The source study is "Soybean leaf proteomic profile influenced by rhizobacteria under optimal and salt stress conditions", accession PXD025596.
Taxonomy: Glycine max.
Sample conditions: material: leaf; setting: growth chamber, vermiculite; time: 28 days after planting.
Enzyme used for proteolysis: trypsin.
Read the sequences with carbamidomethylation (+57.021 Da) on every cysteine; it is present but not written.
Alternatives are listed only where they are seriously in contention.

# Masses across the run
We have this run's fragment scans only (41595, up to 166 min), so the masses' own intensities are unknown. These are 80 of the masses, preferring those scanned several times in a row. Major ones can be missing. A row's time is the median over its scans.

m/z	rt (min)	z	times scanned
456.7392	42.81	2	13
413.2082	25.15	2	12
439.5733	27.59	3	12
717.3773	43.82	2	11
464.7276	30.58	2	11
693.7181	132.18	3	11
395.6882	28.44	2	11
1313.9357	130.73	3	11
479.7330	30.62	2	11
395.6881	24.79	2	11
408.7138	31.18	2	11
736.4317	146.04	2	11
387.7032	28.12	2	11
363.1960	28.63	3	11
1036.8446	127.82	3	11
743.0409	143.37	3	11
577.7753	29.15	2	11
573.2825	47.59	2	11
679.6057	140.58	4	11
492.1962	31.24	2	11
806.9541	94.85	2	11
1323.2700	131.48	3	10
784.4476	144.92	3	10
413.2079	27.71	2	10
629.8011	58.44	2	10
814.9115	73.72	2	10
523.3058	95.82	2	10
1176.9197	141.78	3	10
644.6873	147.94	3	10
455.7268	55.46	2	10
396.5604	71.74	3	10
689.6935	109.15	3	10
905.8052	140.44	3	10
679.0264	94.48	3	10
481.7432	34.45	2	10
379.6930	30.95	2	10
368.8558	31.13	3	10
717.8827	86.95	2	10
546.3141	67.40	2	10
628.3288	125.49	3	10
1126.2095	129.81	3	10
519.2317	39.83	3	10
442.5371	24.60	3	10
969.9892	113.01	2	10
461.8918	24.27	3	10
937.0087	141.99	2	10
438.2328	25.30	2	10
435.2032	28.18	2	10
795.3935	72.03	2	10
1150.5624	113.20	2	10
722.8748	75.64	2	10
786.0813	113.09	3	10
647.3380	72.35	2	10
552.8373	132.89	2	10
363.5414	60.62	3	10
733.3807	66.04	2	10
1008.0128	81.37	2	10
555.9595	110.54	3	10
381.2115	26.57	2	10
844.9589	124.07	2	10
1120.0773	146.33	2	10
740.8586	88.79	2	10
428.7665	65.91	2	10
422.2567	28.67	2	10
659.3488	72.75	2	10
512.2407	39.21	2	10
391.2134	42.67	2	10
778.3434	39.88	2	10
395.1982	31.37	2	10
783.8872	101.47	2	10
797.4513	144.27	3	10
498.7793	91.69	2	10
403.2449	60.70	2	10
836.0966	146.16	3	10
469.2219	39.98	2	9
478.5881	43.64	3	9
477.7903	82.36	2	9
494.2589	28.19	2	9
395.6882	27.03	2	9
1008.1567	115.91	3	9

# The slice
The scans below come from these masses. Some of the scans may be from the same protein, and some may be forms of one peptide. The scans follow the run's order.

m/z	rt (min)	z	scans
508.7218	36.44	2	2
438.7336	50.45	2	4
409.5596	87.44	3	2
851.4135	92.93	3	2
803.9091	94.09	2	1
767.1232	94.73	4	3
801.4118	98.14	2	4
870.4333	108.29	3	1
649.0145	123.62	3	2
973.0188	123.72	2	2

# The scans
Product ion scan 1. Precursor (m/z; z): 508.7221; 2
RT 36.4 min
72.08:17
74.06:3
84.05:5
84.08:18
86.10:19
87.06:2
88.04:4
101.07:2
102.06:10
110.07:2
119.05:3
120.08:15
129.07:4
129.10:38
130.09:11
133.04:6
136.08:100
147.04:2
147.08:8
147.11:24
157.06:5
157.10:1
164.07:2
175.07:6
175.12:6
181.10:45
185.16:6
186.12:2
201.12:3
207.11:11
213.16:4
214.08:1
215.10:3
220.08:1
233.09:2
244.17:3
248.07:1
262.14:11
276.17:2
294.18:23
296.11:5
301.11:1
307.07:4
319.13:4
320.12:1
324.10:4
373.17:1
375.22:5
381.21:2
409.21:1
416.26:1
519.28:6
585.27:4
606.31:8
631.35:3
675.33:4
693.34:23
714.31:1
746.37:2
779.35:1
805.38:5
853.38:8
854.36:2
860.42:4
Hits:
* YCSSGSLDK: 0.99
Annotation:
ion	m/z
imm(K-NH3)	84.08
imm(L/I)	86.10
imm(D)	88.04
y(1)-H2O	129.10
y(1)-NH3	130.09
imm(C(cam))	133.04
imm(Y)	136.08
int. SS-CO	147.08
y(1)	147.11
int. SS-H2O	157.06
int. SS	175.07
int. SL	201.12
int. CS-CO	220.08
int. CS	248.07
y(2)	262.14
a(2)	296.11
int. SSGS	319.13
b(2)	324.10
int. GSLD	373.17
y(3)	375.22
y(5)	519.28
y(6)	606.31
y(7)-H2O	675.33
y(7)	693.34
y(8)	853.38

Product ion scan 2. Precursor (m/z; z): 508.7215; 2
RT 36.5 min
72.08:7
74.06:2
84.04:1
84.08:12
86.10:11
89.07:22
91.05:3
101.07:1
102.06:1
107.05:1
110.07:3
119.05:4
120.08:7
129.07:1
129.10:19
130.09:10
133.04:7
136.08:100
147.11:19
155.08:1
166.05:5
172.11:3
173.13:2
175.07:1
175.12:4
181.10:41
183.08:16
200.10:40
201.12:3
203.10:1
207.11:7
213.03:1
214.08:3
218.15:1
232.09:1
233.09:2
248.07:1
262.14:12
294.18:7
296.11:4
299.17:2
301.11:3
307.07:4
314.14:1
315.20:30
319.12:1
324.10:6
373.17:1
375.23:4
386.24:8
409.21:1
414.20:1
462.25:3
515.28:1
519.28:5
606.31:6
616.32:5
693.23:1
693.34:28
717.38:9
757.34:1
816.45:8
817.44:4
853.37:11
The same precursor as scan 1 and at about the same time. The peaks in common include that scan's b(2), y(1), y(2), y(3), y(5), y(6), y(7) and y(8).
Hits:
* YCSSGSLDK: 0.99
Annotation:
ion	m/z
imm(K-NH3)	84.08
imm(L/I)	86.10
y(1)-H2O	129.10
y(1)-NH3	130.09
imm(C(cam))	133.04
imm(Y)	136.08
y(1)	147.11
int. SL-CO	173.13
int. SS	175.07
int. SL	201.12
int. SSG-H2O	214.08
int. SSG	232.09
int. CS	248.07
y(2)	262.14
a(2)	296.11
int. SSGS	319.12
b(2)	324.10
int. GSLD	373.17
y(3)	375.23
y(4)	462.25
y(5)	519.28
y(6)	606.31
y(7)	693.34
y(8)	853.37
Probably mixed in: AQVTTEAPAK/2 at m/z 508.27, with b(2) 200.10, y(2) 218.15, b(3) 299.17, y(3) 315.20, y(4) 386.24, y(5) 515.28, y(6) 616.32, y(7) 717.38, y(8) 816.45

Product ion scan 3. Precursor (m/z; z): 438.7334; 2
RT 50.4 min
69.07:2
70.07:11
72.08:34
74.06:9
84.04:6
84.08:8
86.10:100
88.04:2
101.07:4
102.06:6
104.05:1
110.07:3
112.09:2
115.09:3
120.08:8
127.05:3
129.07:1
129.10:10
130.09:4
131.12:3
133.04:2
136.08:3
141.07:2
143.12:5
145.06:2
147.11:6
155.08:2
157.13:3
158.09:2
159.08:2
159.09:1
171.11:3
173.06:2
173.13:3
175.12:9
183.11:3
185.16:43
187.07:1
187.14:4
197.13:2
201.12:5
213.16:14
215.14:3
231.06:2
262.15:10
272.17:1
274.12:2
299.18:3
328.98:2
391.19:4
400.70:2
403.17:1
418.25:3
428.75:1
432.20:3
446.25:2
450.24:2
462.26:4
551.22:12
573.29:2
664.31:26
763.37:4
Hits:
* IVLCESR: 0.99
Annotation:
ion	m/z
imm(V)	72.08
imm(E-H2O)	84.04
imm(L/I)	86.10
imm(E)	102.06
imm(R-NH3)	112.09
imm(C(cam))	133.04
y(1)-NH3	158.09
y(1)	175.12
a(2)	185.16
b(2)	213.16
y(2)	262.15
int. LC	274.12
y(3)	391.19
int. LCE	403.17
y(4)	551.22
y(5)	664.31
y(6)	763.37

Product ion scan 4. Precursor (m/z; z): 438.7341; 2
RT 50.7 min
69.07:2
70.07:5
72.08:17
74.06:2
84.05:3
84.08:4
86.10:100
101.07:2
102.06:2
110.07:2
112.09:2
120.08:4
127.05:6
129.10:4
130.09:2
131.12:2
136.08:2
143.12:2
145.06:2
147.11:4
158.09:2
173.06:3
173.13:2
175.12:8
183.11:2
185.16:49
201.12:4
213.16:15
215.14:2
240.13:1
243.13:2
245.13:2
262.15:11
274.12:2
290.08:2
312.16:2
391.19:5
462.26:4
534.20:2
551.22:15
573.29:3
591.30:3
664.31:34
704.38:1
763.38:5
The same precursor as scan 3 and at about the same time. Shared peaks include scan 3's b(2), y(1), y(2), y(3), y(4), y(5) and y(6).
Hits:
* IVLCESR: 0.99
Annotation:
ion	m/z
imm(V)	72.08
imm(E-H2O)	84.05
imm(L/I)	86.10
imm(E)	102.06
imm(R-NH3)	112.09
y(1)-NH3	158.09
y(1)	175.12
a(2)	185.16
b(2)	213.16
y(2)-NH3	245.13
y(2)	262.15
int. LC	274.12
int. CE	290.08
y(3)	391.19
y(4)-NH3	534.20
y(4)	551.22
y(5)	664.31
y(6)	763.38

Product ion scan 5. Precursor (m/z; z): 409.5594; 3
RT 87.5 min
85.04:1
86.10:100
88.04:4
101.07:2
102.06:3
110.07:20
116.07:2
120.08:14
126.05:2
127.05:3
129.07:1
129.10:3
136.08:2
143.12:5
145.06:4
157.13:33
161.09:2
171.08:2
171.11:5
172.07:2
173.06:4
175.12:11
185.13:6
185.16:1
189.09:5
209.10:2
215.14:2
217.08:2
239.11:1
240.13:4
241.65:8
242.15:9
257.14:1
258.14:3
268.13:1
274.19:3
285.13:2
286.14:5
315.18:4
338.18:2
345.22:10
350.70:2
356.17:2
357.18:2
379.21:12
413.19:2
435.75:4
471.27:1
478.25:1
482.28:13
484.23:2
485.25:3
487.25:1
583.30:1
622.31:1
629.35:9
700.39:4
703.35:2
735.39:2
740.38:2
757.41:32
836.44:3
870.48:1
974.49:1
Hits:
* DGIAIGAFHAVR: 0.99
Annotation:
ion	m/z
imm(L/I)	86.10
a(1)	88.04
int. GA-CO	101.07
imm(H)	110.07
imm(F)	120.08
int. GA	129.07
int. GI-CO	143.12
a(2)	145.06
int. IA-CO	157.13
int. GI	171.11
b(2)	173.06
y(1)	175.12
int. IA	185.13
int. HA	209.10
y(4)^2	241.65
int. GIA	242.15
int. FH-CO	257.14
a(3)	258.14
b(3)-H2O	268.13
y(2)	274.19
int. FH	285.13
b(3)	286.14
y(5)^2	315.18
y(3)	345.22
y(6)^2	350.70
int. AFH	356.17
b(4)	357.18
y(7)^2	379.21
int. GAFH	413.19
y(8)^2	435.75
y(9)^2	471.27
y(4)	482.28
y(5)	629.35
y(6)	700.39
y(7)-NH3	740.38
y(7)	757.41
y(8)	870.48
Probably mixed in: TSEELVHTLHFYR/4 at m/z 408.71, with b(2) 189.09, y(2) 338.18, y(3) 485.25, y(4) 622.31, y(5) 735.39, y(6) 836.44

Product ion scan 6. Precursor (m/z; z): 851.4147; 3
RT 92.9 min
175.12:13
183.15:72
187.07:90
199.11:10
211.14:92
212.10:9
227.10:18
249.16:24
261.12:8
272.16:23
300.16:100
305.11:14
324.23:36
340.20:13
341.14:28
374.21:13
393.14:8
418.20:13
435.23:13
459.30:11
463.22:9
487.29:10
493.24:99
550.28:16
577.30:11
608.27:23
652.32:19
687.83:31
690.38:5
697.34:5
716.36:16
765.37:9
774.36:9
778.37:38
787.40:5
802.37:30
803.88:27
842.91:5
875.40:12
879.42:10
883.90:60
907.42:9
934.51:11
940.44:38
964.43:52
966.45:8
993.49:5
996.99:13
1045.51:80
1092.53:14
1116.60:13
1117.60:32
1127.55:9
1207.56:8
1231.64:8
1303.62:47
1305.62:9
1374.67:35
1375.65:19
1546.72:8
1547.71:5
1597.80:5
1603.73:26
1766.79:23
Hits:
* GELYPIIYGGDAPNKGEGIDGSSSR: 0.99
Annotation:
ion	m/z
y(1)	175.12
int. PI-CO	183.15
b(2)	187.07
int. PI	211.14
int. PN	212.10
int. YP	261.12
a(3)	272.16
b(3)	300.16
int. PII	324.23
int. PNK	340.20
int. LYP	374.21
int. YGGD	393.14
a(4)	435.23
b(4)	463.22
int. LYPI	487.29
y(5)	493.24
y(6)	608.27
y(13)^2	652.32
y(14)^2	687.83
y(8)	778.37
y(17)^2	802.37
b(17)-NH3^2	879.42
y(18)^2	883.90
y(9)	907.42
y(19)^2	940.44
y(10)	964.43
y(20)^2	996.99
y(21)^2	1045.51
y(11)	1092.53
y(13)	1303.62
y(14)	1374.67
y(17)	1603.73
y(18)	1766.79
Probably mixed in: ENPENPSIELGPEFK/2 at m/z 850.41, with b(3) 341.14, y(5) 577.30, y(6) 690.38, y(10) 1116.60

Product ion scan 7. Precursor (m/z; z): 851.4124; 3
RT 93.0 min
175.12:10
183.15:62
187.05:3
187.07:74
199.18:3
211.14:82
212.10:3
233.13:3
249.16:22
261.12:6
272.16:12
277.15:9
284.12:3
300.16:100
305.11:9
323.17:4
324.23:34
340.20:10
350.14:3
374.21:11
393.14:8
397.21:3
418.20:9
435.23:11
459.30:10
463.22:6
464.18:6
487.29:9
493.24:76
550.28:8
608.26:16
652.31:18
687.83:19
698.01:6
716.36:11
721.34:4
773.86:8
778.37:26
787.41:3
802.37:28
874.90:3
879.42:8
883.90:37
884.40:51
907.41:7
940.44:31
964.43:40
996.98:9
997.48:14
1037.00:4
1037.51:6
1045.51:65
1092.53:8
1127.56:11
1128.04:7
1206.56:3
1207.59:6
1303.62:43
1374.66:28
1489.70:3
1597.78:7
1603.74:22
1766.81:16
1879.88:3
The same precursor as scan 6 and at about the same time. Recurring here: scan 6's y(14)^2, y(17), y(17)^2, y(18), y(18)^2, y(19)^2, y(20)^2 and y(21)^2.
Hits:
* GELYPIIYGGDAPNKGEGIDGSSSR: 0.99
Annotation:
ion	m/z
y(1)	175.12
int. PI-CO	183.15
b(2)	187.07
int. PI	211.14
int. PN	212.10
int. YP-CO	233.13
int. LY-CO	249.16
int. YP	261.12
a(3)	272.16
int. LY	277.15
int. DAP	284.12
b(3)	300.16
int. PII	324.23
int. PNK	340.20
int. LYP	374.21
int. YGGD	393.14
y(4)-H2O	418.20
a(4)	435.23
b(4)	463.22
int. LYPI	487.29
y(5)	493.24
y(6)	608.26
y(13)^2	652.31
y(14)^2	687.83
y(7)	721.34
y(16)^2	773.86
y(8)	778.37
y(17)^2	802.37
y(18)-H2O^2	874.90
b(17)-NH3^2	879.42
y(18)^2	883.90
y(18)^2 iso1	884.40
y(9)	907.41
y(19)^2	940.44
y(10)	964.43
y(20)^2	996.98
y(20)^2 iso1	997.48
y(21)-NH3^2	1037.00
y(21)-NH3^2 iso1	1037.51
y(21)^2	1045.51
y(11)	1092.53
y(12)	1206.56
y(13)	1303.62
y(14)	1374.66
y(15)	1489.70
y(17)	1603.74
y(18)	1766.81
y(19)	1879.88

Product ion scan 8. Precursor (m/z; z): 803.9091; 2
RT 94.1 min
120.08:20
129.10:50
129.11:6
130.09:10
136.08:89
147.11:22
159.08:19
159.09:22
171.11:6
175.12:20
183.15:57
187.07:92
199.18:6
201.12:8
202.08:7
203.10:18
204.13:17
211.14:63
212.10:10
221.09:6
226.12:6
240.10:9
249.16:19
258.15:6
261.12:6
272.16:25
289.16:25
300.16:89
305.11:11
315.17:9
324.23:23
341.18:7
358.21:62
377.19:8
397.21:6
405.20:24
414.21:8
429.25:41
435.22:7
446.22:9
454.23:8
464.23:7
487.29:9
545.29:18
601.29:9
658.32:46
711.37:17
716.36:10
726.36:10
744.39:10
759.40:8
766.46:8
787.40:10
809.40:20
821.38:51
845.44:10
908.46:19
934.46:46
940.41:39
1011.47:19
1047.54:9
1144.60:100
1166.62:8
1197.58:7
Relative to scan 7, the neutral mass is about 945.41 Da lighter. Recurring here: scan 7's b(2) and b(3). Shifted by that mass: scan 7's y(11) to 147.11 (y(1) here), y(13) to 358.21 (y(3) here), y(14) to 429.25 (y(4) here), y(17) to 658.32 (y(7) here), y(19) to 934.46 (y(9) here).
Hits:
* GELYPIIYGGDAPNK: 0.99
Annotation:
ion	m/z
y(1)-H2O	129.10
y(1)-NH3	130.09
imm(Y)	136.08
y(1)	147.11
a(2)	159.08
int. PI-CO	183.15
b(2)	187.07
int. PI	211.14
int. PN	212.10
int. YG	221.09
int. YP	261.12
a(3)	272.16
b(3)	300.16
int. PII	324.23
y(3)-NH3	341.18
y(3)	358.21
y(4)	429.25
int. LYPI	487.29
y(6)	601.29
y(7)	658.32
y(8)	821.38
y(9)	934.46
y(10)	1047.54
y(11)	1144.60

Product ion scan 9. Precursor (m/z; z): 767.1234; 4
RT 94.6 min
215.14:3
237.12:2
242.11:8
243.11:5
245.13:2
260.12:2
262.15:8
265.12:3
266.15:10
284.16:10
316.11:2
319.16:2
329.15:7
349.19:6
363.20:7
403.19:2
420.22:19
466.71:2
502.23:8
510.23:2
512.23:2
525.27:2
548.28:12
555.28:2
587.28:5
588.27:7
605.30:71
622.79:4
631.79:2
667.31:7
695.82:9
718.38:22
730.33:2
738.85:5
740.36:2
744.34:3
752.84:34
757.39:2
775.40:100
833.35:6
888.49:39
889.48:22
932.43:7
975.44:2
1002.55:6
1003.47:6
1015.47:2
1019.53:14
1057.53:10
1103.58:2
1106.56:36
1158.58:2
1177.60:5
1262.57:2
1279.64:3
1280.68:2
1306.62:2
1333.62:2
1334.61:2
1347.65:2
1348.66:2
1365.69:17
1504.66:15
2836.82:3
Hits:
* DIDGHGTHVASTAAGNPVSTASMLGLGQGTSR: 0.99
Annotation:
ion	m/z
int. AST-H2O	242.11
int. AGN	243.11
y(2)-NH3	245.13
int. AST	260.12
y(2)	262.15
int. PVS-H2O	266.15
int. PVS	284.16
y(3)	363.20
y(4)-NH3	403.19
y(4)	420.22
b(9)^2	466.71
b(10)^2	502.23
y(5)	548.28
y(6)-H2O	587.28
y(6)-NH3	588.27
y(6)	605.30
b(13)-H2O^2	622.79
b(13)^2	631.79
b(14)^2	667.31
b(15)^2	695.82
y(7)	718.38
b(16)-NH3^2	744.34
b(16)^2	752.84
y(8)-H2O	757.39
y(8)	775.40
b(8)	833.35
y(9)	888.49
b(9)	932.43
b(10)	1003.47
b(22)-NH3^2	1015.47
y(10)	1019.53
y(11)	1106.56
y(12)	1177.60
b(13)	1262.57
b(14)	1333.62
b(14) iso1	1334.61
y(14)-H2O	1347.65
y(14)-NH3	1348.66
y(14)	1365.69
b(16)	1504.66

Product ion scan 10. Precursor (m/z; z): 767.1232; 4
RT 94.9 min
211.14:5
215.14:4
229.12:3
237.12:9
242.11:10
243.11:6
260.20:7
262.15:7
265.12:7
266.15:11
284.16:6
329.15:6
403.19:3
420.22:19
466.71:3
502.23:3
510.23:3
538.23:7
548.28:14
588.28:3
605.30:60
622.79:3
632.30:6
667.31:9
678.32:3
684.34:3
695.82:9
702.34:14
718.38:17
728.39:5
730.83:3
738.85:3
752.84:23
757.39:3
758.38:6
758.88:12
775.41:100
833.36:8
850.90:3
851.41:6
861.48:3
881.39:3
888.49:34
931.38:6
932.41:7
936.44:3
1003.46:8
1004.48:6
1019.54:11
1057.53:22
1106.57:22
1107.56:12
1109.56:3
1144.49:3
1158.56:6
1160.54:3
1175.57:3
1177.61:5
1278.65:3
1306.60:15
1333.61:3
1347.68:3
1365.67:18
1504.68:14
Same precursor as scan 9 and at about the same time. Recurring here: that scan's y(6), y(7), y(8), y(9), y(10), y(11), y(12) and y(14).
Hits:
* DIDGHGTHVASTAAGNPVSTASMLGLGQGTSR: 0.99
Annotation:
ion	m/z
b(2)	229.12
int. AGN	243.11
y(2)	262.15
int. PVS-H2O	266.15
int. PVS	284.16
y(4)-NH3	403.19
y(4)	420.22
b(9)^2	466.71
b(10)^2	502.23
a(5)	510.23
b(5)	538.23
y(5)	548.28
y(6)-NH3	588.28
y(6)	605.30
b(13)-H2O^2	622.79
b(14)^2	667.31
b(15)^2	695.82
y(7)	718.38
b(16)^2	752.84
y(8)-H2O	757.39
y(8)-NH3	758.38
y(8)	775.41
b(8)	833.36
b(18)^2	850.90
b(18)^2 iso1	851.41
y(9)	888.49
b(10)	1003.46
y(10)	1019.54
y(11)	1106.57
y(12)	1177.61
y(13)	1278.65
b(14)	1333.61
y(14)-H2O	1347.68
y(14)	1365.67
b(16)	1504.68

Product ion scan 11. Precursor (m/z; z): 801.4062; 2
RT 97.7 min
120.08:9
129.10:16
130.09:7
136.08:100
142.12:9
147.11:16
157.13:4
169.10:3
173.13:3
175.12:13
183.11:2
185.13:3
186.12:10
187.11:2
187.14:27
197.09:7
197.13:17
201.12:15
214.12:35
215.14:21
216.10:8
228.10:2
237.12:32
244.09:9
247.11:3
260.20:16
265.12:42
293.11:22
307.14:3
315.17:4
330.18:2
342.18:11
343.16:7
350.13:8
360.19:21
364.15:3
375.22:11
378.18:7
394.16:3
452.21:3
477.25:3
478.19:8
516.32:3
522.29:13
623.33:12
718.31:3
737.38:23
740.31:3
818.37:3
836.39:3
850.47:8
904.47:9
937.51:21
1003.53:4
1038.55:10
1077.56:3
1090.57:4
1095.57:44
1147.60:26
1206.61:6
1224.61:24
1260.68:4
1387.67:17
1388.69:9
Hits:
* ITYEGTSINTFDLK: 0.99
Annotation:
ion	m/z
imm(F)	120.08
y(1)-H2O	129.10
y(1)-NH3	130.09
imm(Y)	136.08
y(1)	147.11
int. SI-CO	173.13
int. SI-H2O	183.11
a(2)	187.14
b(2)-H2O	197.13
int. SI	201.12
b(2)	215.14
int. NT	216.10
int. TY-CO	237.12
int. TY-H2O	247.11
y(2)	260.20
int. TY	265.12
int. YE	293.11
int. SIN	315.17
int. YEG	350.13
b(3)-H2O	360.19
int. TFD	364.15
y(3)	375.22
int. TYE	394.16
int. NTFD	478.19
y(4)	522.29
y(5)	623.33
y(6)	737.38
y(7)	850.47
y(8)	937.51
y(9)	1038.55
y(10)-H2O	1077.56
y(10)	1095.57
y(11)-H2O	1206.61
y(11)	1224.61
y(12)	1387.67

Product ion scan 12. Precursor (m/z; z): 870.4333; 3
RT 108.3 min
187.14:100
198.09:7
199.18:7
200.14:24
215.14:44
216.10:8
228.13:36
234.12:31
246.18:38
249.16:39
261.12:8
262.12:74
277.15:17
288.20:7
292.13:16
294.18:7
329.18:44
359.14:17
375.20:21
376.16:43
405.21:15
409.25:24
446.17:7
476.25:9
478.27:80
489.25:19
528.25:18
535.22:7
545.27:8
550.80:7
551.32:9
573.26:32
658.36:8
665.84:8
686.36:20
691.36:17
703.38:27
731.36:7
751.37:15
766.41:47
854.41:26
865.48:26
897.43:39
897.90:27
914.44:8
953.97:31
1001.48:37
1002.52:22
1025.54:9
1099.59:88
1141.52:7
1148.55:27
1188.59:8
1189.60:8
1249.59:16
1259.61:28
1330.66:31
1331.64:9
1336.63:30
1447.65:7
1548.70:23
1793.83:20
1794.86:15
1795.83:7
Hits:
* TLNFNIISGTSMACPHVSGAAAYVK: 0.99
Annotation:
ion	m/z
a(2)	187.14
int. SGA-H2O	198.09
int. LN-CO	200.14
b(2)	215.14
int. SGA	216.10
int. LN	228.13
int. NF-CO	234.12
y(2)	246.18
int. NF	262.12
b(3)	329.18
int. LNF	375.20
int. NFN	376.16
int. AAYV	405.21
y(3)	409.25
b(4)	476.25
int. LNFN	489.25
y(5)	551.32
b(5)-NH3	573.26
y(13)^2	665.84
b(6)-NH3	686.36
b(6)	703.38
y(14)^2	731.36
y(8)	766.41
y(9)	865.48
y(18)^2	897.43
y(19)^2	953.97
y(20)-H2O^2	1001.48
y(10)	1002.52
y(11)	1099.59
y(12)	1259.61
y(13)	1330.66
y(18)	1793.83

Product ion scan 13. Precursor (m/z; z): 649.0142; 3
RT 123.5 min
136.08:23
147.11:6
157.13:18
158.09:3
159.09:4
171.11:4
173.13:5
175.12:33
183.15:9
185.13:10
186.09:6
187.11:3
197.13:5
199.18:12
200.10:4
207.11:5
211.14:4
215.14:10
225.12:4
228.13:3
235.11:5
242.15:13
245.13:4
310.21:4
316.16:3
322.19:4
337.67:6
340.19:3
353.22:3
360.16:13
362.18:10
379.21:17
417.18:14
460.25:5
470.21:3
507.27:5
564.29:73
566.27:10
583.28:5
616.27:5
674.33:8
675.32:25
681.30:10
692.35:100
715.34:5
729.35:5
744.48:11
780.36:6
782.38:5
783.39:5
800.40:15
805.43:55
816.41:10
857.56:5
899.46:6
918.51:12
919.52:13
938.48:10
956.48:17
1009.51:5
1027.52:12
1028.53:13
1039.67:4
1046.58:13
Hits:
* ALGPFDAGAVGALIQGQGFR: 0.99
Annotation:
ion	m/z
a(2)	157.13
y(1)-NH3	158.09
int. LG	171.11
y(1)	175.12
b(2)	185.13
int. QG	186.09
int. AGA	200.10
int. GAV	228.13
b(3)	242.15
int. PF	245.13
y(2)	322.19
int. PFD	360.16
y(3)-NH3	362.18
y(3)	379.21
int. GPFD	417.18
y(4)	507.27
y(5)	564.29
b(6)-H2O	583.28
y(6)-NH3	675.32
y(6)	692.35
b(8)	729.35
b(9)-H2O	782.38
b(9)	800.40
y(7)	805.43
b(10)	899.46
y(8)	918.51
y(8) iso1	919.52
b(11)	956.48
b(12)-H2O	1009.51
b(12)	1027.52
b(12) iso1	1028.53
y(10)	1046.58

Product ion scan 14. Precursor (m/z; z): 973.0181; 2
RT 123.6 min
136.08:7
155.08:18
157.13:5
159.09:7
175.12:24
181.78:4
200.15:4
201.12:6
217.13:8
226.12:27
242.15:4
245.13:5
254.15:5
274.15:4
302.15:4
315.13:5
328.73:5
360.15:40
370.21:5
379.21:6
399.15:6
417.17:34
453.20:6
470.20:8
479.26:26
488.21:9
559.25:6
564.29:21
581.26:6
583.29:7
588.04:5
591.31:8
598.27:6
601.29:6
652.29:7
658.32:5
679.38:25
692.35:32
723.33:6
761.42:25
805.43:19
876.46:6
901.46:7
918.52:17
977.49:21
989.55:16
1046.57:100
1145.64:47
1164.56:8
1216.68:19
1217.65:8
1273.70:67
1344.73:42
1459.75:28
The same neutral mass as scan 13, at another charge and at about the same time. Shared peaks include that scan's b(3), y(1), y(3), y(5), y(6), y(7), y(8) and y(10).
Hits:
* ALGPFDAGAVGALIQGQGFR: 0.99
Annotation:
ion	m/z
int. GP	155.08
a(2)	157.13
y(1)	175.12
int. PF-CO	217.13
b(3)	242.15
int. PF	245.13
int. GPF	302.15
int. DAGA	315.13
int. PFD	360.15
y(3)	379.21
int. GPFD	417.17
int. PFDAG	488.21
int. PFDAGA	559.25
y(5)	564.29
b(6)-H2O	583.29
y(6)	692.35
y(7)	805.43
y(8)	918.52
y(9)	989.55
y(10)	1046.57
y(11)	1145.64
y(12)	1216.68
y(13)	1273.70
y(14)	1344.73
y(15)	1459.75

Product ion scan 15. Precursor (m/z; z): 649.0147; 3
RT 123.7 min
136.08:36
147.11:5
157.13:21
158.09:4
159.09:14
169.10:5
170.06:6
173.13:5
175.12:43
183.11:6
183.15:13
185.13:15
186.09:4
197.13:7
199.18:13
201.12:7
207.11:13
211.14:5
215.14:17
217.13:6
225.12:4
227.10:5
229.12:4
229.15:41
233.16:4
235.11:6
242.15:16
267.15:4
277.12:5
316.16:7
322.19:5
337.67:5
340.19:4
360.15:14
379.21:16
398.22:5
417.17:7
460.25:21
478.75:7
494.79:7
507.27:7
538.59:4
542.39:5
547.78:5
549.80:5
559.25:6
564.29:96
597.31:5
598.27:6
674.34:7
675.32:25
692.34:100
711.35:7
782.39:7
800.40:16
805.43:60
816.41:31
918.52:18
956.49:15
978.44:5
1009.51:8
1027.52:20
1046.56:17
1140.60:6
Same neutral mass as scan 14, at another charge and at about the same time. The peaks in common include scan 14's b(3), y(1), y(3), y(5), y(6), y(7), y(8) and y(10).
Hits:
* ALGPFDAGAVGALIQGQGFR: 0.99
Annotation:
ion	m/z
a(2)	157.13
y(1)-NH3	158.09
y(1)	175.12
b(2)	185.13
int. QG	186.09
b(3)	242.15
y(2)	322.19
int. PFD	360.15
y(3)	379.21
y(4)	507.27
int. PFDAGA	559.25
y(5)	564.29
y(6)-NH3	675.32
y(6)	692.34
b(8)-H2O	711.35
b(9)-H2O	782.39
b(9)	800.40
y(7)	805.43
y(8)	918.52
b(11)	956.49
b(12)-H2O	1009.51
b(12)	1027.52
y(10)	1046.56
b(13)	1140.60

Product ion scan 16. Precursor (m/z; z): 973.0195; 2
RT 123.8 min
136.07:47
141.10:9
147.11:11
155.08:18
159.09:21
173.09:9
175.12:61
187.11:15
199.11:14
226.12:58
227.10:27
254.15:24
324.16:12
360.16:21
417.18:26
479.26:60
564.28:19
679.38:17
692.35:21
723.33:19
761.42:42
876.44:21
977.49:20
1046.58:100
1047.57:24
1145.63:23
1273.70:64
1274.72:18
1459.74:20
Same neutral mass as scan 15, at another charge and at about the same time. Recurring here: scan 15's y(1), y(5), y(6) and y(10).
Hits:
* ALGPFDAGAVGALIQGQGFR: 0.90
Annotation:
ion	m/z
y(1)	175.12
int. PFD	360.16
int. GPFD	417.18
y(5)	564.28
y(6)	692.35
y(10)	1046.58
y(11)	1145.63
y(13)	1273.70
y(15)	1459.74

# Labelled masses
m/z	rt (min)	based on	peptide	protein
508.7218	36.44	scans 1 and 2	YCSSGSLDK	Cucumisin (K7LRM8)
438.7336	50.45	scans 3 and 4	IVLCESR	Cucumisin (K7LRM8)
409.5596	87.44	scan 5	DGIAIGAFHAVR	Cucumisin (K7LRM8)
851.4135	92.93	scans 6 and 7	GELYPIIYGGDAPNKGEGIDGSSSR	Cucumisin (K7LRM8)
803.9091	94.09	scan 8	GELYPIIYGGDAPNK	Cucumisin (K7LRM8)
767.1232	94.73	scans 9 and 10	DIDGHGTHVASTAAGNPVSTASMLGLGQGTSR	Cucumisin (K7LRM8)
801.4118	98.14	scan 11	ITYEGTSINTFDLK	Cucumisin (K7LRM8)
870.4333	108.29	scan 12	TLNFNIISGTSMACPHVSGAAAYVK	Cucumisin (K7LRM8)
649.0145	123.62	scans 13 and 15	ALGPFDAGAVGALIQGQGFR	Cucumisin (K7LRM8)
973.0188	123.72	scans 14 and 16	ALGPFDAGAVGALIQGQGFR	Cucumisin (K7LRM8)

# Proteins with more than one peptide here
- Scans 1, 2, 3, 4, 5, 6, 7, 8, 9, 10, 11, 12, 13, 14, 15 and 16: 9 peptides of Cucumisin (LOC547512, K7LRM8). These scans cover residues 199-230, 284-295, 343-390, 397-403, 406-425 and 520-544 of its 738 residues.